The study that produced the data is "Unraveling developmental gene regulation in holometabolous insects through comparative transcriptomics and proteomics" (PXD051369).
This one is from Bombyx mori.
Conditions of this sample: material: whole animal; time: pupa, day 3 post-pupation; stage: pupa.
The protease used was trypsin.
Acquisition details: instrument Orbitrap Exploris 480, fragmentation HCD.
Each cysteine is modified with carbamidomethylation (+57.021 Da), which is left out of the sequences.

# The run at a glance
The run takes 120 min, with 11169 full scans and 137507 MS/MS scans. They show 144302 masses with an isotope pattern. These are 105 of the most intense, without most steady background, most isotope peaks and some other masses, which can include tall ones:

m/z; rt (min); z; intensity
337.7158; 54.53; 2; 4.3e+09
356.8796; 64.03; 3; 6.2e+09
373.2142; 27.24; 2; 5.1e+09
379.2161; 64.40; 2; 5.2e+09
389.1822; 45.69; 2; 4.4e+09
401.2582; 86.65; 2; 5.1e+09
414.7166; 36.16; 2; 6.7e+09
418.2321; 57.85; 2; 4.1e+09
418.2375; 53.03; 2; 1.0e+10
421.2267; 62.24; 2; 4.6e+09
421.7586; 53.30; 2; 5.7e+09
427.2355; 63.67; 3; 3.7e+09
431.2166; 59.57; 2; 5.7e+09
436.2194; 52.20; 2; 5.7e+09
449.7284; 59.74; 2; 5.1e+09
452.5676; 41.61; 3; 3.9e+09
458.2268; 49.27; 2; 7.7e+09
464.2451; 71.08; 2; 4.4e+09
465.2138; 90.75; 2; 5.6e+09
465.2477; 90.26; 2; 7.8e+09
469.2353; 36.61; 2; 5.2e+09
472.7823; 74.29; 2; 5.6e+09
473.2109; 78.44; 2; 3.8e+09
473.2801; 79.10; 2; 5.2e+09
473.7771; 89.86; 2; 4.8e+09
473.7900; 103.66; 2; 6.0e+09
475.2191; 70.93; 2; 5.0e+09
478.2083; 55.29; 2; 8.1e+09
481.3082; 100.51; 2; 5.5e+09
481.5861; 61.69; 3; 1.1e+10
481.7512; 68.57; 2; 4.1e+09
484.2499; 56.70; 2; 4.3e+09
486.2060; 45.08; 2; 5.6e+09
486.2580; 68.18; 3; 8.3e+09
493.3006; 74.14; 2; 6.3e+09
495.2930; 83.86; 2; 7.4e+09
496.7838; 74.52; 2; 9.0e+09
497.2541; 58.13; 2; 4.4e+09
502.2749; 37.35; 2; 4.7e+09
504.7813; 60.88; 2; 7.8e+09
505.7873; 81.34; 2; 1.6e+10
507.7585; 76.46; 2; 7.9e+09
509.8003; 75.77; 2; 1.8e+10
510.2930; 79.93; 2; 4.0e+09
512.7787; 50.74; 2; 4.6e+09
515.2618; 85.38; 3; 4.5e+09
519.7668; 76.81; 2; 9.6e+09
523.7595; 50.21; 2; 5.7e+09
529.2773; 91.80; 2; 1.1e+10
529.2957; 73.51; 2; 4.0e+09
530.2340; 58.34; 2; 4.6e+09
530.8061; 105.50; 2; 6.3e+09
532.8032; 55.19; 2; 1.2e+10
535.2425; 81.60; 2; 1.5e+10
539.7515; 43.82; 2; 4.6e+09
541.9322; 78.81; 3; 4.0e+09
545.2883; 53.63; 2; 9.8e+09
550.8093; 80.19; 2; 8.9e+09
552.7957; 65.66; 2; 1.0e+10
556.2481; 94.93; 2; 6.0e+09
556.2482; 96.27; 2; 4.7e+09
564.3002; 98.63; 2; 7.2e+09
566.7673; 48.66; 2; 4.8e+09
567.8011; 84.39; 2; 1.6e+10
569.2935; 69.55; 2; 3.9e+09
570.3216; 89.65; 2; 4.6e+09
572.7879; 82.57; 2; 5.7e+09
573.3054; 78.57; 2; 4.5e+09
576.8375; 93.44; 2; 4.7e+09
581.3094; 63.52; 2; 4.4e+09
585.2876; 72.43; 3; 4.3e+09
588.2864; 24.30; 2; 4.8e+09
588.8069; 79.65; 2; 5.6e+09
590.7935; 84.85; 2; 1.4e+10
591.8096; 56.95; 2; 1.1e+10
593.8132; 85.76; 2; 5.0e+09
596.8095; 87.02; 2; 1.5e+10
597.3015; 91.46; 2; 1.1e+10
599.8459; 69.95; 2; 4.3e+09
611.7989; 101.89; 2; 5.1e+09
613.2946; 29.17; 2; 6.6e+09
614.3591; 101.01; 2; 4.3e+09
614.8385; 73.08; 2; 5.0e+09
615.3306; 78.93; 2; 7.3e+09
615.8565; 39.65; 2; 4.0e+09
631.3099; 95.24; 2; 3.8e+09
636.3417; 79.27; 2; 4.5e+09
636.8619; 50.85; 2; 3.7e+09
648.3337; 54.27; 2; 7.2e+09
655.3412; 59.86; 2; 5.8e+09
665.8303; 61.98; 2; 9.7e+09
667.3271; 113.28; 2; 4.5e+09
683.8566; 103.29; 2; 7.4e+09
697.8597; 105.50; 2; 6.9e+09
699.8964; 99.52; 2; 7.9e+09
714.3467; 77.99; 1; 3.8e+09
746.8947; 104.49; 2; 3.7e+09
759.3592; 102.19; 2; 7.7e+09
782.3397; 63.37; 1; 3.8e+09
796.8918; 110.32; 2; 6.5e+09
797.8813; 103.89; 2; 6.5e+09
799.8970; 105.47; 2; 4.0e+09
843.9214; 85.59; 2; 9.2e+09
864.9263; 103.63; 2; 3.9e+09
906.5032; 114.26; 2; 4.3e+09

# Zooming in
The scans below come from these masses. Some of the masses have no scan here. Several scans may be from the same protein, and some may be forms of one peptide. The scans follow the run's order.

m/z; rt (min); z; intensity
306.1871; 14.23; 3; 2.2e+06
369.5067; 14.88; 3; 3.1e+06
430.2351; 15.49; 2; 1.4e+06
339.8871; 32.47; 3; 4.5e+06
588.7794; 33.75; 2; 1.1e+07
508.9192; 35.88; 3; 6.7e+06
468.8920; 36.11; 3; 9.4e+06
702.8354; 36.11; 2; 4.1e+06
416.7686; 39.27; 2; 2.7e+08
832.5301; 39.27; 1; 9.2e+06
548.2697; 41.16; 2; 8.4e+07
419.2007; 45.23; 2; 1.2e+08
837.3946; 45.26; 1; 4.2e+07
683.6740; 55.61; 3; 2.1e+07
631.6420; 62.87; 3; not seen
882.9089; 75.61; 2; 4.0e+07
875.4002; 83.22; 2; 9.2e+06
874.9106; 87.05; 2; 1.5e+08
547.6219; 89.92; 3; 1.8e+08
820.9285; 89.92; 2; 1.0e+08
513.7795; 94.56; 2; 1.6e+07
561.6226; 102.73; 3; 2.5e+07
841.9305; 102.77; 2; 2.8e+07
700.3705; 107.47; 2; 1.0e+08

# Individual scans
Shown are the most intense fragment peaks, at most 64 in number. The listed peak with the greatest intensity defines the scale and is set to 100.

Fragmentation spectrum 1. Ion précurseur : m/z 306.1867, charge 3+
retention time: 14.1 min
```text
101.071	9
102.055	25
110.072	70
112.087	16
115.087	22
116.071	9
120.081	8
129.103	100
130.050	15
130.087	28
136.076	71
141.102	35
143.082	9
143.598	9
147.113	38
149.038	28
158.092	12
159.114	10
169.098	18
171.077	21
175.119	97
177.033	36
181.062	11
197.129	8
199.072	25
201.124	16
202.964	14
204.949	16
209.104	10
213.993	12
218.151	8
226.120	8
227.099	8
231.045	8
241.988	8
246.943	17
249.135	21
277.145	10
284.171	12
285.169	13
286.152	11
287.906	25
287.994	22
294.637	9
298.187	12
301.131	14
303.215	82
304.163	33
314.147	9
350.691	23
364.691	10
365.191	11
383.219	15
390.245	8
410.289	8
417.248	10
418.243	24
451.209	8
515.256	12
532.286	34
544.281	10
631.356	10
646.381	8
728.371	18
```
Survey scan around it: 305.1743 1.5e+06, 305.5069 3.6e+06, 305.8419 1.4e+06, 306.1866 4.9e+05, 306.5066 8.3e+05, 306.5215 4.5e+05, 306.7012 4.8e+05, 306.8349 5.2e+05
Annotation: 147.113 y1 +K, 646.381 y5, 129.103 y1-18, 130.087 y1-17, 350.691 y6-17^2, 102.055 immonium E
Shortlist:
1. KAAEELKK [low]
Protein: Troponin I (692734, Q5FYZ4), if the peptide is right

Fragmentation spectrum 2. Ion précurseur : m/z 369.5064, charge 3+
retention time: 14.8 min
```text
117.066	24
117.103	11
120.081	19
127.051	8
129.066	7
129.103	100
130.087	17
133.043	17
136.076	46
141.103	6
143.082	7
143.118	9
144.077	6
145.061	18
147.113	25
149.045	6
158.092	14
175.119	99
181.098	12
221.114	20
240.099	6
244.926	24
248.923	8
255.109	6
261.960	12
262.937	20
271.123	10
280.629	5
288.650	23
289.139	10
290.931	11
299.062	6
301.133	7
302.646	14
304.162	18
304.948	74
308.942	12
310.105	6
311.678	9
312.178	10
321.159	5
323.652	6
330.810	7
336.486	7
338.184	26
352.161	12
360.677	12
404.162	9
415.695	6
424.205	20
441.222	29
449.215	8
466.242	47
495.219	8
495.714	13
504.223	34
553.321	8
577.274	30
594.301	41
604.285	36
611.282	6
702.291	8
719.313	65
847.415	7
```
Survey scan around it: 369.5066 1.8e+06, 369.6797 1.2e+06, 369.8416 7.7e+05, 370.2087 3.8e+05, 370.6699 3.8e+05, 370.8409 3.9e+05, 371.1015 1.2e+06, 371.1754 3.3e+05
Annotation: 175.119 y1 +R, 304.162 y2 +E, 441.222 y3 +H, 221.114 y3^2, 604.285 y4 +Y, 302.646 y4^2, 719.313 y5 +D, 847.415 y6 +K, 424.205 y6^2, 504.223 y7^2 +C, 336.486 y7^3, 158.092 y1-17, 702.291 y5-17, 415.695 y6-17^2, 495.219 y7-18^2, 495.714 y7-17^2, 404.162 internal-CKD, 133.043 immonium C(cam), 136.076 immonium Y
Shortlist:
1. VCKDYHER [very high]
Protein: Troponin I (692734, Q5FYZ4)

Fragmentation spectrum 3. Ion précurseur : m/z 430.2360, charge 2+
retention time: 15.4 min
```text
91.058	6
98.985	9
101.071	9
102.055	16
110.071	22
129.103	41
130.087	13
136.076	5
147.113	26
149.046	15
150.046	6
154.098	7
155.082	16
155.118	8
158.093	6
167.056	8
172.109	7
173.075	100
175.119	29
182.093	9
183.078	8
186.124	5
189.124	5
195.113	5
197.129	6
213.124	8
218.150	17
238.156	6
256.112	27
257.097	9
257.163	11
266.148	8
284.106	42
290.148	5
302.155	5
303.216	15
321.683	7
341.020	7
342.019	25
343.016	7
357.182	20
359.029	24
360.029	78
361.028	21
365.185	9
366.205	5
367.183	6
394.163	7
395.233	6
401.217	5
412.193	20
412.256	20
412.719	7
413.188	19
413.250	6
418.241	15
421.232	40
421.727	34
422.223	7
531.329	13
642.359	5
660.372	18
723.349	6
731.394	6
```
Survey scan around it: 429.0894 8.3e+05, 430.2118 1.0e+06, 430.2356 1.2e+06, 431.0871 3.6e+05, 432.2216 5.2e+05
Annotation: 147.113 y1 +K, 303.216 y2 +R, 418.241 y3 +D, 531.329 y4 +I, 660.372 y5 +E, 731.394 y6 +A, 366.205 y6^2, 357.182 b6^2, 129.103 y1-18, 130.087 y1-17, 401.217 y3-17, 257.163 y4-18^2, 642.359 y5-18, 321.683 y5-18^2, 182.093 b2-18, 183.078 b2-17, 101.071 a1, 172.109 a2, 421.232 parent-18^2, 421.727 parent-17^2, 102.055 immonium E
Shortlist:
1. QAEIDRK [very high]
Protein: Troponin I (692734, Q5FYZ4)

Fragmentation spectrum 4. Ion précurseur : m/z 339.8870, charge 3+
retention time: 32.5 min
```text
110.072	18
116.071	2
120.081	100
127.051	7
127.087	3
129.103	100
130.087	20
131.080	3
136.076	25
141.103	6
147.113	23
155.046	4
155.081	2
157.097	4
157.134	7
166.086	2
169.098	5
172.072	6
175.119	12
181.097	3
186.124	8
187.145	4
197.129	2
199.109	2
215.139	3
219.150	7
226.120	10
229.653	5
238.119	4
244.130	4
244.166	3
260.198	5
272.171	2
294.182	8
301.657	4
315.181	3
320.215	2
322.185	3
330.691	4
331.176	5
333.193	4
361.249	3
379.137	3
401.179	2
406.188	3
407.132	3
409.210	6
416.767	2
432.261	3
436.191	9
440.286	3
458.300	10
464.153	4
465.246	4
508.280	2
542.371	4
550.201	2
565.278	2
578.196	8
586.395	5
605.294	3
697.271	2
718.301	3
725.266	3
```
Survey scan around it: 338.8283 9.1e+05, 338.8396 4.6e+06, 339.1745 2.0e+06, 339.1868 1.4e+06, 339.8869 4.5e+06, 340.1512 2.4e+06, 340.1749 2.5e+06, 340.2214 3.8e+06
Annotation: 147.113 y1 +K, 260.198 y2 +L, 361.249 y3 +T, 458.300 y4 +P, 229.653 y4^2, 586.395 y5 +K, 416.767 y7^2 +FV, 186.124 b2 +GK, 333.193 b3 +F, 432.261 b4 +V, 129.103 y1-18, 130.087 y1-17, 440.286 y4-18, 169.098 b2-17, 315.181 b3-18, 272.171 b5-17^2, 120.081 immonium F
Shortlist:
1. GKFVKPTLK [very high]
Protein: Troponin I (692734, Q5FYZ4)

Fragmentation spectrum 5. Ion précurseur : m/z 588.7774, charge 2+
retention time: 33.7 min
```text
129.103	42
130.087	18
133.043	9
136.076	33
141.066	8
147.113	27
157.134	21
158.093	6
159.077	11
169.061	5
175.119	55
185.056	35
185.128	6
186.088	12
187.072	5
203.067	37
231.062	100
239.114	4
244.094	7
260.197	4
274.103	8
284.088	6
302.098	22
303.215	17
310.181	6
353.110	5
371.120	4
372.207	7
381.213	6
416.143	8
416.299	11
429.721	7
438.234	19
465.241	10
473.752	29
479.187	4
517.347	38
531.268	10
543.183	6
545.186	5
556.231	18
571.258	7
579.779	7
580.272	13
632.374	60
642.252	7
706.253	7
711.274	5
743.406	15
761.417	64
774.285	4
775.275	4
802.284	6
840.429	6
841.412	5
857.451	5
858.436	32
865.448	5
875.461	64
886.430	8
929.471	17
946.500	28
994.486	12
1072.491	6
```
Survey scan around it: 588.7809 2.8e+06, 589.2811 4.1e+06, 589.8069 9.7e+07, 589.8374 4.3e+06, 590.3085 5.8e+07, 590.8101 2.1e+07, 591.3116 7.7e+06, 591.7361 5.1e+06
Annotation: 175.119 y1 +R, 303.215 y2 +K, 416.299 y3 +I, 517.347 y4 +T, 632.374 y5 +D, 761.417 y6 +E, 381.213 y6^2, 875.461 y7 +N, 438.234 y7^2, 946.500 y8 +A, 473.752 y8^2, 531.268 y9^2 +D, 231.062 b2 +DD, 302.098 b3 +A, 416.143 b4 +N, 545.186 b5 +E, 158.093 y1-17, 743.406 y6-18, 372.207 y6-18^2, 857.451 y7-18, 858.436 y7-17, 429.721 y7-17^2, 929.471 y8-17, 465.241 y8-17^2, 284.088 b3-18, 203.067 a2, 274.103 a3, 579.779 parent-18^2, 580.272 parent-17^2, 159.077 internal-DA-28, 186.088 internal-AN, 187.072 internal-DA, 244.094 internal-NE
Shortlist:
1. DDANEDTIKR [very high]
Protein: Troponin I (692734, Q5FYZ4)

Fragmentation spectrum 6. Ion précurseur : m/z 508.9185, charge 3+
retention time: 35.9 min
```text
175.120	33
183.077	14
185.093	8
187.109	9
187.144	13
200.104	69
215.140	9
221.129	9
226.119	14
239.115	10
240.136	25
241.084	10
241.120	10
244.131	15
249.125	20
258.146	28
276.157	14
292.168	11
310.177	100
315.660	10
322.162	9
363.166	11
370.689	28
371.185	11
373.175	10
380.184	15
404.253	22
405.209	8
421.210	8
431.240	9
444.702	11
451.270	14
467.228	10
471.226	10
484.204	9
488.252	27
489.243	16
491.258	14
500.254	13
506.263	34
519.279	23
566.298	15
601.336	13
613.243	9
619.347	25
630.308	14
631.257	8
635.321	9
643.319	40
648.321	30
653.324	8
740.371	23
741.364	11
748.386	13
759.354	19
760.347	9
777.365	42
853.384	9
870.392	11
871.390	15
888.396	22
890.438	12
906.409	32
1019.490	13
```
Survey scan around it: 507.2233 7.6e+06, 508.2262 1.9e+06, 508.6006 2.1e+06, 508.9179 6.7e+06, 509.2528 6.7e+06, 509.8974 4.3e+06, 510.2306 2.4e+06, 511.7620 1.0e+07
Annotation: 276.157 y2 +EK, 404.253 y3 +K, 519.279 y4 +D, 648.321 y5 +E, 777.365 y6 +E, 906.409 y7 +E, 1019.490 y8 +L, 258.146 b2 +KE, 506.263 b4 +FT, 619.347 b5 +L, 310.177 b5^2, 748.386 b6 +E, 630.308 y5-18, 315.660 y5-18^2, 759.354 y6-18, 380.184 y6-18^2, 888.396 y7-18, 444.702 y7-18^2, 240.136 b2-18, 241.120 b2-17, 488.252 b4-18, 601.336 b5-18, 187.144 internal-TL-28, 215.140 internal-TL, 221.129 internal-FT-28, 244.131 internal-DK, 249.125 internal-FT, 373.175 internal-EDK
Shortlist:
1. KEFTLEEEDKEK [very high]
Protein: Troponin I (692734, Q5FYZ4)

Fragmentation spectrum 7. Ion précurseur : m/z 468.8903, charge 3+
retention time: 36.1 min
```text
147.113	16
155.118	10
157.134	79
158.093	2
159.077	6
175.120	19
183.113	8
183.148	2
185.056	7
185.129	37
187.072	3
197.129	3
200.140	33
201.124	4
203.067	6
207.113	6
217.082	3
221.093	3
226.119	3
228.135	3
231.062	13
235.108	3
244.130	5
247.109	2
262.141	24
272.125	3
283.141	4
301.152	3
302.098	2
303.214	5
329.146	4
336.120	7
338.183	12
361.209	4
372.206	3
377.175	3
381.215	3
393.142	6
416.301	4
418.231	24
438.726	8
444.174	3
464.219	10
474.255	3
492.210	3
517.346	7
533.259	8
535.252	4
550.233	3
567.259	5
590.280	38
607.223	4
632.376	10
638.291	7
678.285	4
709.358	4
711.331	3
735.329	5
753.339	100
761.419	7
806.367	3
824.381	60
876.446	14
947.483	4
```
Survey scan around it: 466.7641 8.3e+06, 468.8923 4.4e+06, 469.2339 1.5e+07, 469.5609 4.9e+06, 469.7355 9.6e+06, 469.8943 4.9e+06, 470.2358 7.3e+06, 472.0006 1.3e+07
Compared with scan 5, this peptide measures about 228.11 Da heavier. Recurring here: scan 5's y1, y2, y3, y4, y5, y6 and y6^2.
Annotation: 175.120 y1 +R, 303.214 y2 +K, 416.301 y3 +I, 517.346 y4 +T, 632.376 y5 +D, 761.419 y6 +E, 381.215 y6^2, 158.093 y1-17, 200.140 y3-17^2, 372.206 y6-18^2, 201.124 a2
Shortlist:
1. DIDDANEDTIKR [high]
Protein: Troponin I (692734, Q5FYZ4)
Another precursor seems to contribute: IAYGDGVDK, charge 2, m/z 469.24; its peaks: 147.113 y1, 185.129 b2, 262.141 y2, 361.209 y3, 418.231 y4, 533.259 y5, 590.280 y6, 824.381 y8

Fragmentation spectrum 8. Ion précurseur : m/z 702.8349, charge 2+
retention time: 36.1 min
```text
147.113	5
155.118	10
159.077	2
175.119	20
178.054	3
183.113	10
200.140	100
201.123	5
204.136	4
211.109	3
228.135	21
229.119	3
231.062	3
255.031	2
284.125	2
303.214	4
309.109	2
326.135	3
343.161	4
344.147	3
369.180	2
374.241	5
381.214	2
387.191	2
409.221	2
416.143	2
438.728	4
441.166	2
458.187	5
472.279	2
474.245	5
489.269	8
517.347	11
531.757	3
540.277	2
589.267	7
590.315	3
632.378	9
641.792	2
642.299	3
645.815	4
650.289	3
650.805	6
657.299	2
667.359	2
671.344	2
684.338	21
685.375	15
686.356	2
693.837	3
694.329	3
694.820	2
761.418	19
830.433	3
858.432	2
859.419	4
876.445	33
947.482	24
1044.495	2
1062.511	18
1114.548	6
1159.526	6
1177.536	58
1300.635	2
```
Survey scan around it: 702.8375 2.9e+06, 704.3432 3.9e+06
The same neutral mass as scan 7, in a different charge state and at about the same time. Recurring here: that scan's y1, y2, y4, y5, y6 and y6^2.
Annotation: 175.119 y1 +R, 303.214 y2 +K, 517.347 y4 +TI, 632.378 y5 +D, 761.418 y6 +E, 381.214 y6^2, 229.119 b2 +DI, 344.147 b3 +D, 858.432 y7-17, 1044.495 y9-17, 1159.526 y10-17, 211.109 b2-18, 326.135 b3-18, 441.166 b4-18, 201.123 a2, 693.837 parent-18^2, 694.329 parent-17^2
Shortlist:
1. DIDDANEDTIKR [very high]
Protein: Troponin I (692734, Q5FYZ4)

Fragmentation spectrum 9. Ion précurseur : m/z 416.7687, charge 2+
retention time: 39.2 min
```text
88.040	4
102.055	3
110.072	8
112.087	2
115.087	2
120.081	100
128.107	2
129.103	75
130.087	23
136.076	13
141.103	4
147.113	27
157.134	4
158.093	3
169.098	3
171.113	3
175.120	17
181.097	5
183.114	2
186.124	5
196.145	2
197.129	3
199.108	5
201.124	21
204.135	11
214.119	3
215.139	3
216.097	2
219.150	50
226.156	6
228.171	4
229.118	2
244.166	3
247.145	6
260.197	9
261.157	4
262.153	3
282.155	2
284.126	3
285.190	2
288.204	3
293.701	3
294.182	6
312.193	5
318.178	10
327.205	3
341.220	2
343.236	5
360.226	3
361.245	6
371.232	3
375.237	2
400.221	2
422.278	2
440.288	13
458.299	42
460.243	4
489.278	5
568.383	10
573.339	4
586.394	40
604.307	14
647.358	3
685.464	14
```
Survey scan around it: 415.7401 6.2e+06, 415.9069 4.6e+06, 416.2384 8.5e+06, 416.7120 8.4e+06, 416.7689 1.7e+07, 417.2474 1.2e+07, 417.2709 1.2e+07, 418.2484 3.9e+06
Compared with scan 4, this peptide measures about 185.12 Da lighter. Recurring here: that scan's y1, y2, y3, y4 and y5. Shifted by that mass: that scan's b4 to 247.145 (b2 here).
Annotation: 147.113 y1 +K, 260.197 y2 +L, 361.245 y3 +T, 458.299 y4 +P, 586.394 y5 +K, 293.701 y5^2, 685.464 y6 +V, 343.236 y6^2, 247.145 b2 +FV, 375.237 b3 +K, 573.339 b5 +PT, 129.103 y1-18, 130.087 y1-17, 440.288 y4-18, 568.383 y5-18, 285.190 y5-17^2, 219.150 a2, 171.113 internal-PT-28, 181.097 internal-PT-18, 197.129 internal-TL-18, 199.108 internal-PT, 215.139 internal-TL, 226.156 internal-KP, 228.171 internal-VK, 294.182 internal-PTL-18, 312.193 internal-PTL, 327.205 internal-KPT, 120.081 immonium F
Shortlist:
1. FVKPTLK [very high]
Protein: Troponin I (692734, Q5FYZ4)

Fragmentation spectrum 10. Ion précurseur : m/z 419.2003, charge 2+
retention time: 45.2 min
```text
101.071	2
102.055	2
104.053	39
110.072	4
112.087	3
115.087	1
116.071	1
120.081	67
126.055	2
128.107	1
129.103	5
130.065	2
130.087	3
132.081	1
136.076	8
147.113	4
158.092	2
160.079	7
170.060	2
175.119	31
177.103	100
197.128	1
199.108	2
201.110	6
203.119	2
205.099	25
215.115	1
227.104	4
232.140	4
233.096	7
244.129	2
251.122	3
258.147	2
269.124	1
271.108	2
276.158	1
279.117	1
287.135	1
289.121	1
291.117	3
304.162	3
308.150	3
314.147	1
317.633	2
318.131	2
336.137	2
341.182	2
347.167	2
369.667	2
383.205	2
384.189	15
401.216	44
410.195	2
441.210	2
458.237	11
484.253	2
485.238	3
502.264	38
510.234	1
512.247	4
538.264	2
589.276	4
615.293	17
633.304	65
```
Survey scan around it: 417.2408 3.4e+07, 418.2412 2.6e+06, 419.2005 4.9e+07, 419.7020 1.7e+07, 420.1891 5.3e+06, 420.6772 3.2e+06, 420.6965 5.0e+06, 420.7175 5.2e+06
Annotation: 175.119 y1 +R, 304.162 y2 +E, 401.216 y3 +P, 502.264 y4 +T, 633.304 y5 +M, 205.099 b2 +GF, 336.137 b3 +M, 158.092 y1-17, 287.135 y2-17, 383.205 y3-18, 384.189 y3-17, 484.253 y4-18, 485.238 y4-17, 615.293 y5-18, 308.150 y5-18^2, 318.131 b3-18, 177.103 a2, 410.195 parent-18^2, 199.108 internal-TP, 227.104 internal-PE, 233.096 internal-MT, 251.122 internal-FM-28, 279.117 internal-FM, 102.055 immonium E, 104.053 immonium M, 112.087 immonium R-17, 120.081 immonium F
Shortlist:
1. GFMTPER [very high]
Protein: Troponin I (692734, Q5FYZ4)

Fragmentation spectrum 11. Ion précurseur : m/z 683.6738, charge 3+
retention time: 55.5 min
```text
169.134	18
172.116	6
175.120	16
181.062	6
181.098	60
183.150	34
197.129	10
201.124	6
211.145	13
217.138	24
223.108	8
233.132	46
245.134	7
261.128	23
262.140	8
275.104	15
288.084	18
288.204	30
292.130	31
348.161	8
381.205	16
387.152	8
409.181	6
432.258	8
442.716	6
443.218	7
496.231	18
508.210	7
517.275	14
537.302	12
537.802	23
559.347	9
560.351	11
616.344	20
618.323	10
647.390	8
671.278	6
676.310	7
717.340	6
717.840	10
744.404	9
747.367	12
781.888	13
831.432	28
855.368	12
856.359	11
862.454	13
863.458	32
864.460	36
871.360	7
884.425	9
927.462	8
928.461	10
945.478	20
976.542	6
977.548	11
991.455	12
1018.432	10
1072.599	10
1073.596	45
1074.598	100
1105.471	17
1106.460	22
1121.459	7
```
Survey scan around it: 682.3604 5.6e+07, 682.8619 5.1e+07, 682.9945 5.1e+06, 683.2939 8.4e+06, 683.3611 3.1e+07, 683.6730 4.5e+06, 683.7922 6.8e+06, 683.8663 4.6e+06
Annotation: 175.120 y1 +R, 288.204 y2 +L, 517.275 y4 +ND, 616.344 y5 +V, 744.404 y6 +Q, 831.432 y7 +S, 945.478 y8 +N, 676.310 b5, 991.455 b8 +ISD, 496.231 b8^2, 717.340 b12^2, 927.462 y8-18, 717.840 b12^2 iso1, 928.461 y8-18 iso1
Shortlist:
1. RKDM(+15.99)EISDLNSQVNDLR [very high]
Protein: Troponin I (692734, Q5FYZ4)
Another precursor seems to contribute: DGDVVKGEYSLHEADGSIR, charge 3, m/z 683.00; its peaks: 288.084 b3, 387.152 b4, 432.258 y4, 618.323 y6, 747.367 y7, 884.425 y8

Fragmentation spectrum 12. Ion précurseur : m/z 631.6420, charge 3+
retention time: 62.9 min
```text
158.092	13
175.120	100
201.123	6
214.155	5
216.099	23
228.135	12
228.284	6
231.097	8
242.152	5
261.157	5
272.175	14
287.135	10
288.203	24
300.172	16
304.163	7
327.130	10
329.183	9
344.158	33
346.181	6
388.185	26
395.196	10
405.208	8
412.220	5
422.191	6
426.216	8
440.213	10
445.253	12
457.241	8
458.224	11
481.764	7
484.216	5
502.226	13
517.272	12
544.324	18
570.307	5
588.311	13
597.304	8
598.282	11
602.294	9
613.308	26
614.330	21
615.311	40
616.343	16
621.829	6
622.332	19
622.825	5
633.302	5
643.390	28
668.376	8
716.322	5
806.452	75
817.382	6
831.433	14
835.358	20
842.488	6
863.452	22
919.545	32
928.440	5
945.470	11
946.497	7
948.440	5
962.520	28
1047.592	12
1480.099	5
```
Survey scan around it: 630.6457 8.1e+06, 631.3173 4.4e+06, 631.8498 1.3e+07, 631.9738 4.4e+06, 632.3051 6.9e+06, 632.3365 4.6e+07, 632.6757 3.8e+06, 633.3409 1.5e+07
Against scan 11, the neutral mass is about 156.10 Da lighter. Recurring here: that scan's y1, y2, y4, y5, y7 and y8. Moved by the same mass: that scan's b8 to 835.358 (b7 here).
Annotation: 175.120 y1 +R, 288.203 y2 +L, 517.272 y4 +ND, 616.343 y5 +V, 831.433 y7 +SQ, 945.470 y8 +N, 633.302 b5, 835.358 b7 +SD, 948.440 b8 +L, 158.092 y1-17, 928.440 y8-17
Shortlist:
1. KDM(+15.99)EISDLNSQVNDLR [high]
Protein: Troponin I (692734, Q5FYZ4)
Another precursor seems to contribute: TNQIYVVVNGR, charge 2, m/z 631.85; its peaks: 216.099 b2, 344.158 b3, 445.253 y4, 457.241 b4, 544.324 y5, 643.390 y6, 806.452 y7, 1047.592 y9

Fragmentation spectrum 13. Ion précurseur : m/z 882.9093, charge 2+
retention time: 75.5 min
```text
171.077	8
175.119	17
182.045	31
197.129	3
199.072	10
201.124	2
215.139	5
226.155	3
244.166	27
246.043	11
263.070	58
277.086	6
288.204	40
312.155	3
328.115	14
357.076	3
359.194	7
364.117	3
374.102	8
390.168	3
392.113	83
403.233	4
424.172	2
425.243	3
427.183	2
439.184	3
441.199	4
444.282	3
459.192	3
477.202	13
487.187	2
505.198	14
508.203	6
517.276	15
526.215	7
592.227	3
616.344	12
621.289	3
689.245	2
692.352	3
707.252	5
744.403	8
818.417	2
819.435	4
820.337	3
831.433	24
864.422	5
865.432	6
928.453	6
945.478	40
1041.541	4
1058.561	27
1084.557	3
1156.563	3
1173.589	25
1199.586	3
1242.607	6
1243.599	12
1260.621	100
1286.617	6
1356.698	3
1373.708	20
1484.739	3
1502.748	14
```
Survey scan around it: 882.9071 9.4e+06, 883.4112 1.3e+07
Against scan 12, the neutral mass is about 128.10 Da lighter. Shared peaks include scan 12's y1, y2, y4, y5, y7 and y8. Shifted by that mass: that scan's b5 to 505.198 (b4 here), b7 to 707.252 (b6 here), b8 to 820.337 (b7 here).
Annotation: 175.119 y1 +R, 288.204 y2 +L, 403.233 y3 +D, 517.276 y4 +N, 616.344 y5 +V, 744.403 y6 +Q, 831.433 y7 +S, 945.478 y8 +N, 1058.561 y9 +L, 1173.589 y10 +D, 1260.621 y11 +S, 1373.708 y12 +I, 1502.748 y13 +E, 263.070 b2 +DM(+15.99), 392.113 b3 +E, 505.198 b4 +I, 592.227 b5 +S, 707.252 b6 +D, 820.337 b7 +L, 928.453 y8-17, 1041.541 y9-17, 1156.563 y10-17, 1242.607 y11-18, 1243.599 y11-17, 1484.739 y13-18, 199.072 b2-64, 328.115 b3-64, 374.102 b3-18, 441.199 b4-64, 487.187 b4-18, 689.245 b6-18, 364.117 a3, 477.202 a4, 201.124 internal-IS, 277.086 internal-M(+15.99)E, 390.168 internal-M(+15.99)EI
Shortlist:
1. DM(+15.99)EISDLNSQVNDLR [very high]
Protein: Troponin I (692734, Q5FYZ4)

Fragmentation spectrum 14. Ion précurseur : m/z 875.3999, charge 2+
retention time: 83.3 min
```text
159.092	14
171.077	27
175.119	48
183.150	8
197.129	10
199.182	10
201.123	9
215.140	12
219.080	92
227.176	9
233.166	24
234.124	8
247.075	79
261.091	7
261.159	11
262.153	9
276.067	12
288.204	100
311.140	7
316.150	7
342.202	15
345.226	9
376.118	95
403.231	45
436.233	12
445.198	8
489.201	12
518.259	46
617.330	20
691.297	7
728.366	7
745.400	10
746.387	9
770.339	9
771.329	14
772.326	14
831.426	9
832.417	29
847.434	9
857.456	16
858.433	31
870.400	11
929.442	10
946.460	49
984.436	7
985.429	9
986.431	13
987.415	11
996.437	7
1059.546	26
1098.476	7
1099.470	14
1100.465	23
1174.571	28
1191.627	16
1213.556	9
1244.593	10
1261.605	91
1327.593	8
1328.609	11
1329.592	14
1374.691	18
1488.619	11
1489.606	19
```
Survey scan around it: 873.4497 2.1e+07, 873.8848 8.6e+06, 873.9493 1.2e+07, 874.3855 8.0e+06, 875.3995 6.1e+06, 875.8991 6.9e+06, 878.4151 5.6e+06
Against scan 13, this peptide measures about 15.02 Da lighter. Shared peaks include scan 13's y1, y2 and y3.
Annotation: 175.119 y1 +R, 288.204 y2 +L, 403.231 y3 +D, 518.259 y4 +N(+0.98), 617.330 y5 +V, 832.417 y7 +SQ, 946.460 y8 +N, 1059.546 y9 +L, 1174.571 y10 +D, 1261.605 y11 +S, 1374.691 y12 +I, 247.075 b2 +DM, 376.118 b3 +E, 489.201 b4 +I, 728.366 y6-17, 929.442 y8-17, 987.415 b9-18, 219.080 a2, 201.123 internal-IS, 261.091 internal-ME, 316.150 internal-ISD
Shortlist:
1. DMEISDLNSQVN(+0.98)DLR [very high]
Protein: Troponin I (692734, Q5FYZ4)

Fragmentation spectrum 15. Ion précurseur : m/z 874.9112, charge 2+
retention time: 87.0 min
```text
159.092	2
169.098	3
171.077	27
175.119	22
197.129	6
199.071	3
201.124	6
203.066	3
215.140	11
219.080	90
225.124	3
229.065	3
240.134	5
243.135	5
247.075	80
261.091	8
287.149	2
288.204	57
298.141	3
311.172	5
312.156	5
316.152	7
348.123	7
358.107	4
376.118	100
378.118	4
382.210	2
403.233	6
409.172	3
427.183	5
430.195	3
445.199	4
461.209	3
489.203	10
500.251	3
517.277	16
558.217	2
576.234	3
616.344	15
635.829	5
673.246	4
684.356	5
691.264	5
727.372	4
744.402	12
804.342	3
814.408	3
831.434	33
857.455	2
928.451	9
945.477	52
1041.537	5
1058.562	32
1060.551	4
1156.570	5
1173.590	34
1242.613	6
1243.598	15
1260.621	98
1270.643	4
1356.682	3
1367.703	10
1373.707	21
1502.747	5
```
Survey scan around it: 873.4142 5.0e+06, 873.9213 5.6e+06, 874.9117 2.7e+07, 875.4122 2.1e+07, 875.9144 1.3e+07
Relative to scan 14, the neutral mass is about 0.98 Da lighter. Recurring here: that scan's b2, b3, b4, y1, y2 and y3. Moved by the same mass: scan 14's y4 to 517.277, y5 to 616.344, y7 to 831.434, y8 to 945.477, y9 to 1058.562.
Annotation: 175.119 y1 +R, 288.204 y2 +L, 403.233 y3 +D, 517.277 y4 +N, 616.344 y5 +V, 744.402 y6 +Q, 831.434 y7 +S, 945.477 y8 +N, 1058.562 y9 +L, 1173.590 y10 +D, 1260.621 y11 +S, 1373.707 y12 +I, 1502.747 y13 +E, 247.075 b2 +DM, 376.118 b3 +E, 489.203 b4 +I, 576.234 b5 +S, 691.264 b6 +D, 804.342 b7 +L, 500.251 y4-17, 727.372 y6-17, 814.408 y7-17, 928.451 y8-17, 1041.537 y9-17, 1156.570 y10-17, 1242.613 y11-18, 1243.598 y11-17, 1356.682 y12-17, 229.065 b2-18, 358.107 b3-18, 673.246 b6-18, 219.080 a2, 348.123 a3, 461.209 a4, 201.124 internal-IS, 203.066 internal-SD, 215.140 internal-EI-28, 225.124 internal-EI-18, 243.135 internal-EI, 261.091 internal-ME, 298.141 internal-ISD-18, 316.152 internal-ISD, 430.195 internal-SDLN
Shortlist:
1. DMEISDLNSQVNDLR [very high]
Protein: Troponin I (692734, Q5FYZ4)

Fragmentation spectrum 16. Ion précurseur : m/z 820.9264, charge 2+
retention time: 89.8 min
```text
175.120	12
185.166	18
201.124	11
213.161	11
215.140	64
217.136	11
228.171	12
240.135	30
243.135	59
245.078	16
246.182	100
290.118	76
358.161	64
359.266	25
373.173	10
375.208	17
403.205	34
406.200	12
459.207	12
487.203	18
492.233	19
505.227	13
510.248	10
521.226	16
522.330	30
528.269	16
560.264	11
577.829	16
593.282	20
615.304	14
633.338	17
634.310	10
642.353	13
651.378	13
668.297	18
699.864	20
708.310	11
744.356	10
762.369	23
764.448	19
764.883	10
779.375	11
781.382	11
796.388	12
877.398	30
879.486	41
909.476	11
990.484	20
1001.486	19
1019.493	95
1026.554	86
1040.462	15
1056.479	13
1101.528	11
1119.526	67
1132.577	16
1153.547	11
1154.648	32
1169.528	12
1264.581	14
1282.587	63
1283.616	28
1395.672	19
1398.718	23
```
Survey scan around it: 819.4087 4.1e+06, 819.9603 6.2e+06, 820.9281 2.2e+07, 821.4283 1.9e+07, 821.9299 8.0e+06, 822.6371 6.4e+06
Annotation: 246.182 y2 +VK, 359.266 y3 +I, 522.330 y4 +Y, 651.378 y5 +E, 879.486 y7 +DL, 1026.554 y8 +F, 1154.648 y9 +K, 577.829 y9^2, 642.353 y10^2 +E, 1398.718 y11 +D, 699.864 y11^2, 243.135 b2 +LE, 358.161 b3 +D, 487.203 b4 +E, 615.304 b5 +K, 762.369 b6 +F, 877.398 b7 +D, 990.484 b8 +L, 1119.526 b9 +E, 560.264 b9^2, 1282.587 b10 +Y, 1395.672 b11 +I, 228.171 y2-18, 633.338 y10-18^2, 744.356 b6-18, 373.173 b6-17^2, 1264.581 b10-18, 215.140 a2, 459.207 a4, 185.166 internal-IV-28, 213.161 internal-IV, 245.078 internal-ED, 406.200 internal-LEY, 505.227 internal-FDLE, 521.226 internal-DLEY
Shortlist:
1. LEDEKFDLEYIVK [very high]
Protein: Troponin I (692734, Q5FYZ4)

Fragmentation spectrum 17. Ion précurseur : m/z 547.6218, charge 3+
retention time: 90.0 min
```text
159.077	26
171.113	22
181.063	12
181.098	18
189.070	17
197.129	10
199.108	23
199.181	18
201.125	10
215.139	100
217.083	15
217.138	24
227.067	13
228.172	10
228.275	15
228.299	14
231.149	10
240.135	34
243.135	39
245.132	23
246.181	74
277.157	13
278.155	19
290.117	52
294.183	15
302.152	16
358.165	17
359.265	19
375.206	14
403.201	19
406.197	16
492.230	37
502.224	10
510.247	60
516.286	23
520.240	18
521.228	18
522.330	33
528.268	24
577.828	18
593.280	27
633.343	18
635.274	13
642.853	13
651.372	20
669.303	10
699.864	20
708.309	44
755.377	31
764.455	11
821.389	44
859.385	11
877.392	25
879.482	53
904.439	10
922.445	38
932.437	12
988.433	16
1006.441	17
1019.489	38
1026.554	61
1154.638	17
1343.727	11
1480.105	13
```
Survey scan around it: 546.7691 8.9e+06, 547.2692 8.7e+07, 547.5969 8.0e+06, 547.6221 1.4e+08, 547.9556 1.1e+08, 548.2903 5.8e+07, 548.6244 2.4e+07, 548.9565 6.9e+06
The same neutral mass as scan 16, at another charge and at about the same time. Recurring here: that scan's y3, y4, y5, y7, y8, y9, y9^2 and y11^2.
Annotation: 246.181 y2 +VK, 359.265 y3 +I, 522.330 y4 +Y, 651.372 y5 +E, 764.455 y6 +L, 879.482 y7 +D, 1026.554 y8 +F, 1154.638 y9 +K, 577.828 y9^2, 699.864 y11^2 +DE, 243.135 b2 +LE, 358.165 b3 +D, 877.392 b7, 228.172 y2-18, 633.343 y10-18^2, 755.377 y12-18^2, 859.385 b7-18, 215.139 a2, 406.197 internal-LEY, 520.240 internal-DEKF, 521.228 internal-DLEY
Shortlist:
1. LEDEKFDLEYIVK [very high]
Protein: Troponin I (692734, Q5FYZ4)

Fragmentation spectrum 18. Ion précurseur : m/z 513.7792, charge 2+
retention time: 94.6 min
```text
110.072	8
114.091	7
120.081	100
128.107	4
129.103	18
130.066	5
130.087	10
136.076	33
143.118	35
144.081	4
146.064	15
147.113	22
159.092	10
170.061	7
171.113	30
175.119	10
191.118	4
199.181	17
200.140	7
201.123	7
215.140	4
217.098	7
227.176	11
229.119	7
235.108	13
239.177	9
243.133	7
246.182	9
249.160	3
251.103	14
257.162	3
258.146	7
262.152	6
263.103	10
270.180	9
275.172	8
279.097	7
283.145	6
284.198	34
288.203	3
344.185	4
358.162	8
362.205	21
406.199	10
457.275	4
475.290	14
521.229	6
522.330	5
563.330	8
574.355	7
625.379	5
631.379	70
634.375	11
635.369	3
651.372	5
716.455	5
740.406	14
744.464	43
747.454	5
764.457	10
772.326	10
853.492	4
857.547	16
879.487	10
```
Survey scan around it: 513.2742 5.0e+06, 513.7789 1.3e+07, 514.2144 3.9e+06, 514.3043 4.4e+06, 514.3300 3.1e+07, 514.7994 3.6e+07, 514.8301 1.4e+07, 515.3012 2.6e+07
Relative to scan 16, the neutral mass is about 614.29 Da lighter. Shared peaks include scan 16's y2, y4, y5 and y7. Shifted by that mass: that scan's b7 to 263.103 (b2 here).
Annotation: 147.113 y1 +K, 246.182 y2 +V, 522.330 y4 +YI, 651.372 y5 +E, 764.457 y6 +L, 879.487 y7 +D, 263.103 b2 +FD, 129.103 y1-18, 130.087 y1-17, 235.108 a2, 358.162 internal-DLE, 406.199 internal-LEY, 521.229 internal-DLEY, 120.081 immonium F, 136.076 immonium Y
Shortlist:
1. FDLEYIVK [very high]
Protein: Troponin I (692734, Q5FYZ4)

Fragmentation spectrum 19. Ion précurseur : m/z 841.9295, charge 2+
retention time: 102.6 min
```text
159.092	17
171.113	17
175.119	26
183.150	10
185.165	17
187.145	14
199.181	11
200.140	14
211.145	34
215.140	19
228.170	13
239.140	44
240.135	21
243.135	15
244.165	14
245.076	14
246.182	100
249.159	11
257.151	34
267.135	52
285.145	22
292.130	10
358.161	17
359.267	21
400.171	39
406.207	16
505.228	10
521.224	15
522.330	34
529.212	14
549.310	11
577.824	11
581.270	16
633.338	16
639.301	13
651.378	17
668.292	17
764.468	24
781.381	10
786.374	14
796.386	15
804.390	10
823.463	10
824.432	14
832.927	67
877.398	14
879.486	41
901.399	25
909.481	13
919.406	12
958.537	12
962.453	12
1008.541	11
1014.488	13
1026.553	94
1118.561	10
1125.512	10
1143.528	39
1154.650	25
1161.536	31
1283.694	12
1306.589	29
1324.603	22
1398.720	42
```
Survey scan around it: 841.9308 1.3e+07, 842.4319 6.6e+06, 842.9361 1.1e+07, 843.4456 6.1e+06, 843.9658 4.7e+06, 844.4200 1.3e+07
Compared with scan 17, the neutral mass is about 42.00 Da heavier. Shared peaks include scan 17's y2, y3, y4, y5, y7, y8, y9 and y9^2. Moved by the same mass: that scan's b3 to 400.171, b7 to 919.406.
Annotation: 246.182 y2 +VK, 359.267 y3 +I, 522.330 y4 +Y, 651.378 y5 +E, 879.486 y7 +DL, 1026.553 y8 +F, 1154.650 y9 +K, 577.824 y9^2, 1283.694 y10 +E, 1398.720 y11 +D, 285.145 b2 +(+42.01)-LE, 400.171 b3 +D, 529.212 b4 +E, 919.406 b7 +KFD, 1161.536 b9 +LE, 581.270 b9^2, 1324.603 b10 +Y, 228.170 y2-18, 1008.541 y8-18, 633.338 y10-18^2, 267.135 b2-18, 639.301 b5-18, 786.374 b6-18, 901.399 b7-18, 1014.488 b8-18, 1143.528 b9-18, 1306.589 b10-18, 257.151 a2, 832.927 parent-18^2, 215.140 internal-LE-28, 243.135 internal-LE, 245.076 internal-ED, 358.161 internal-DLE, 505.228 internal-FDLE, 521.224 internal-DLEY
Shortlist:
1. (+42.01)-LEDEKFDLEYIVK [high]
Protein: Troponin I (692734, Q5FYZ4)

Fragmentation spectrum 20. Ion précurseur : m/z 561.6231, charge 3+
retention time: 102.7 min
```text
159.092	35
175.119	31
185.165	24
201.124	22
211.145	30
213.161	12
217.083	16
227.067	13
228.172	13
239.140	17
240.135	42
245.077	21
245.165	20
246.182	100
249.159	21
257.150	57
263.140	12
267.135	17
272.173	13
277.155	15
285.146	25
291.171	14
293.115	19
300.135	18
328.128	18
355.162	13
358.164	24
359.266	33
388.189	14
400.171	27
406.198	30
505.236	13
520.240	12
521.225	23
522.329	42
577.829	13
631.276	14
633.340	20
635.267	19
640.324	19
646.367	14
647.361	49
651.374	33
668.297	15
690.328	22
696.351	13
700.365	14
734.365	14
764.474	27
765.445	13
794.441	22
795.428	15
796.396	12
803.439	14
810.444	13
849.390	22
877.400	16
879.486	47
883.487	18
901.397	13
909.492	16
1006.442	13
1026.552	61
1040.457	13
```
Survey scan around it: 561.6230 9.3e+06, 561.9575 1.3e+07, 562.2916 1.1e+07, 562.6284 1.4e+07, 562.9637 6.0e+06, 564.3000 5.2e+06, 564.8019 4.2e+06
Same neutral mass as scan 19, in a different charge state and at about the same time. Shared peaks include scan 19's b3, y2, y3, y4, y5, y7, y8 and y9^2.
Annotation: 246.182 y2 +VK, 359.266 y3 +I, 522.329 y4 +Y, 651.374 y5 +E, 879.486 y7 +DL, 1026.552 y8 +F, 577.829 y9^2 +K, 285.146 b2 +(+42.01)-LE, 400.171 b3 +D, 228.172 y2-18, 633.340 y10-18^2, 267.135 b2-18, 901.397 b7-18, 257.150 a2, 358.164 internal-DLE, 388.189 internal-LEY-18, 406.198 internal-LEY, 520.240 internal-DEKF, 521.225 internal-DLEY
Shortlist:
1. (+42.01)-LEDEKFDLEYIVK [high]
Protein: Troponin I (692734, Q5FYZ4)

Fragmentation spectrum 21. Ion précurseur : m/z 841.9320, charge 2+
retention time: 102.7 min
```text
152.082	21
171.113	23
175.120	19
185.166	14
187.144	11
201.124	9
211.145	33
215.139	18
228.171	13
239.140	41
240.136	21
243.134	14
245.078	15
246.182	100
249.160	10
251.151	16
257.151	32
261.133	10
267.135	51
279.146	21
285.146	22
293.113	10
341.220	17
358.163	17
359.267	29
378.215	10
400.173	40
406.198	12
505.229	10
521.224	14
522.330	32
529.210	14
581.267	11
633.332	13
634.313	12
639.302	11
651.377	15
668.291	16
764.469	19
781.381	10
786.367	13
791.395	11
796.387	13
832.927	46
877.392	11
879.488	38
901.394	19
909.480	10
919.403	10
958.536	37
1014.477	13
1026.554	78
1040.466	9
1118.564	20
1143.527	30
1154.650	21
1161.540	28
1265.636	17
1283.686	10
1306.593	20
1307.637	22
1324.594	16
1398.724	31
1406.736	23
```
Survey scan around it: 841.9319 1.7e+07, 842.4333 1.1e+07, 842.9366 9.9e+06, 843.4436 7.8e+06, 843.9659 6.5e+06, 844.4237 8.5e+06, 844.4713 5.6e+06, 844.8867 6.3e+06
Same neutral mass as scan 20, in a different charge state and at about the same time. The peaks in common include that scan's b2, b3, y2, y3, y4, y5, y7 and y8.
Annotation: 246.182 y2 +VK, 359.267 y3 +I, 522.330 y4 +Y, 651.377 y5 +E, 764.469 y6 +L, 879.488 y7 +D, 1026.554 y8 +F, 1154.650 y9 +K, 1283.686 y10 +E, 1398.724 y11 +D, 285.146 b2 +(+42.01)-LE, 400.173 b3 +D, 529.210 b4 +E, 919.403 b7 +KFD, 1161.540 b9 +LE, 581.267 b9^2, 1324.594 b10 +Y, 228.171 y2-18, 267.135 b2-18, 639.302 b5-18, 786.367 b6-18, 901.394 b7-18, 1014.477 b8-18, 1143.527 b9-18, 1306.593 b10-18, 257.151 a2, 832.927 parent-18^2, 215.139 internal-LE-28, 243.134 internal-LE, 245.078 internal-ED, 293.113 internal-EY, 358.163 internal-DLE, 406.198 internal-LEY, 505.229 internal-FDLE, 521.224 internal-DLEY
Shortlist:
1. (+42.01)-LEDEKFDLEYIVK [high]
Protein: Troponin I (692734, Q5FYZ4)

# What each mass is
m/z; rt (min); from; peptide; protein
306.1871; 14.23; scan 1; KAAEELKK (uncertain); Troponin I (Q5FYZ4), if the peptide is right
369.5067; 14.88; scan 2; VCKDYHER; Troponin I (Q5FYZ4)
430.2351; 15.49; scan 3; QAEIDRK; Troponin I (Q5FYZ4)
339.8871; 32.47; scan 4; GKFVKPTLK; Troponin I (Q5FYZ4)
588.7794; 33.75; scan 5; DDANEDTIKR; Troponin I (Q5FYZ4)
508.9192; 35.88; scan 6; KEFTLEEEDKEK; Troponin I (Q5FYZ4)
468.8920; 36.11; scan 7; DIDDANEDTIKR; Troponin I (Q5FYZ4)
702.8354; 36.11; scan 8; DIDDANEDTIKR; Troponin I (Q5FYZ4)
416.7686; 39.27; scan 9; FVKPTLK; Troponin I (Q5FYZ4)
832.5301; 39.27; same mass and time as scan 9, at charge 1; FVKPTLK; Troponin I (Q5FYZ4)
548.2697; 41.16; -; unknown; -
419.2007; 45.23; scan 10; GFMTPER; Troponin I (Q5FYZ4)
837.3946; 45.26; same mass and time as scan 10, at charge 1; GFMTPER; Troponin I (Q5FYZ4)
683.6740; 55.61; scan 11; RKDM(+15.99)EISDLNSQVNDLR; Troponin I (Q5FYZ4)
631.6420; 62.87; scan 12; KDM(+15.99)EISDLNSQVNDLR; Troponin I (Q5FYZ4)
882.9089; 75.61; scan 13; DM(+15.99)EISDLNSQVNDLR; Troponin I (Q5FYZ4)
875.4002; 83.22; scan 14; DMEISDLNSQVN(+0.98)DLR; Troponin I (Q5FYZ4)
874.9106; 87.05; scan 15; DMEISDLNSQVNDLR; Troponin I (Q5FYZ4)
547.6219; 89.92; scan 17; LEDEKFDLEYIVK; Troponin I (Q5FYZ4)
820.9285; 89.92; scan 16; LEDEKFDLEYIVK; Troponin I (Q5FYZ4)
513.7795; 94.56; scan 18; FDLEYIVK; Troponin I (Q5FYZ4)
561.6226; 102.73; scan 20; (+42.01)-LEDEKFDLEYIVK; Troponin I (Q5FYZ4)
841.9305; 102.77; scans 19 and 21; (+42.01)-LEDEKFDLEYIVK; Troponin I (Q5FYZ4)
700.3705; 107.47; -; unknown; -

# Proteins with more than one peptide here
- Scans 2, 3, 4, 5, 6, 7, 8, 9, 10, 11, 12, 13, 14, 15, 16, 17, 18, 19, 20 and 21: 13 peptides of Troponin I (692734, Q5FYZ4). These scans cover residues 17-23, 43-49, 101-120, 124-162 and 193-204 of its 225 residues. Scan 1 may belong here too.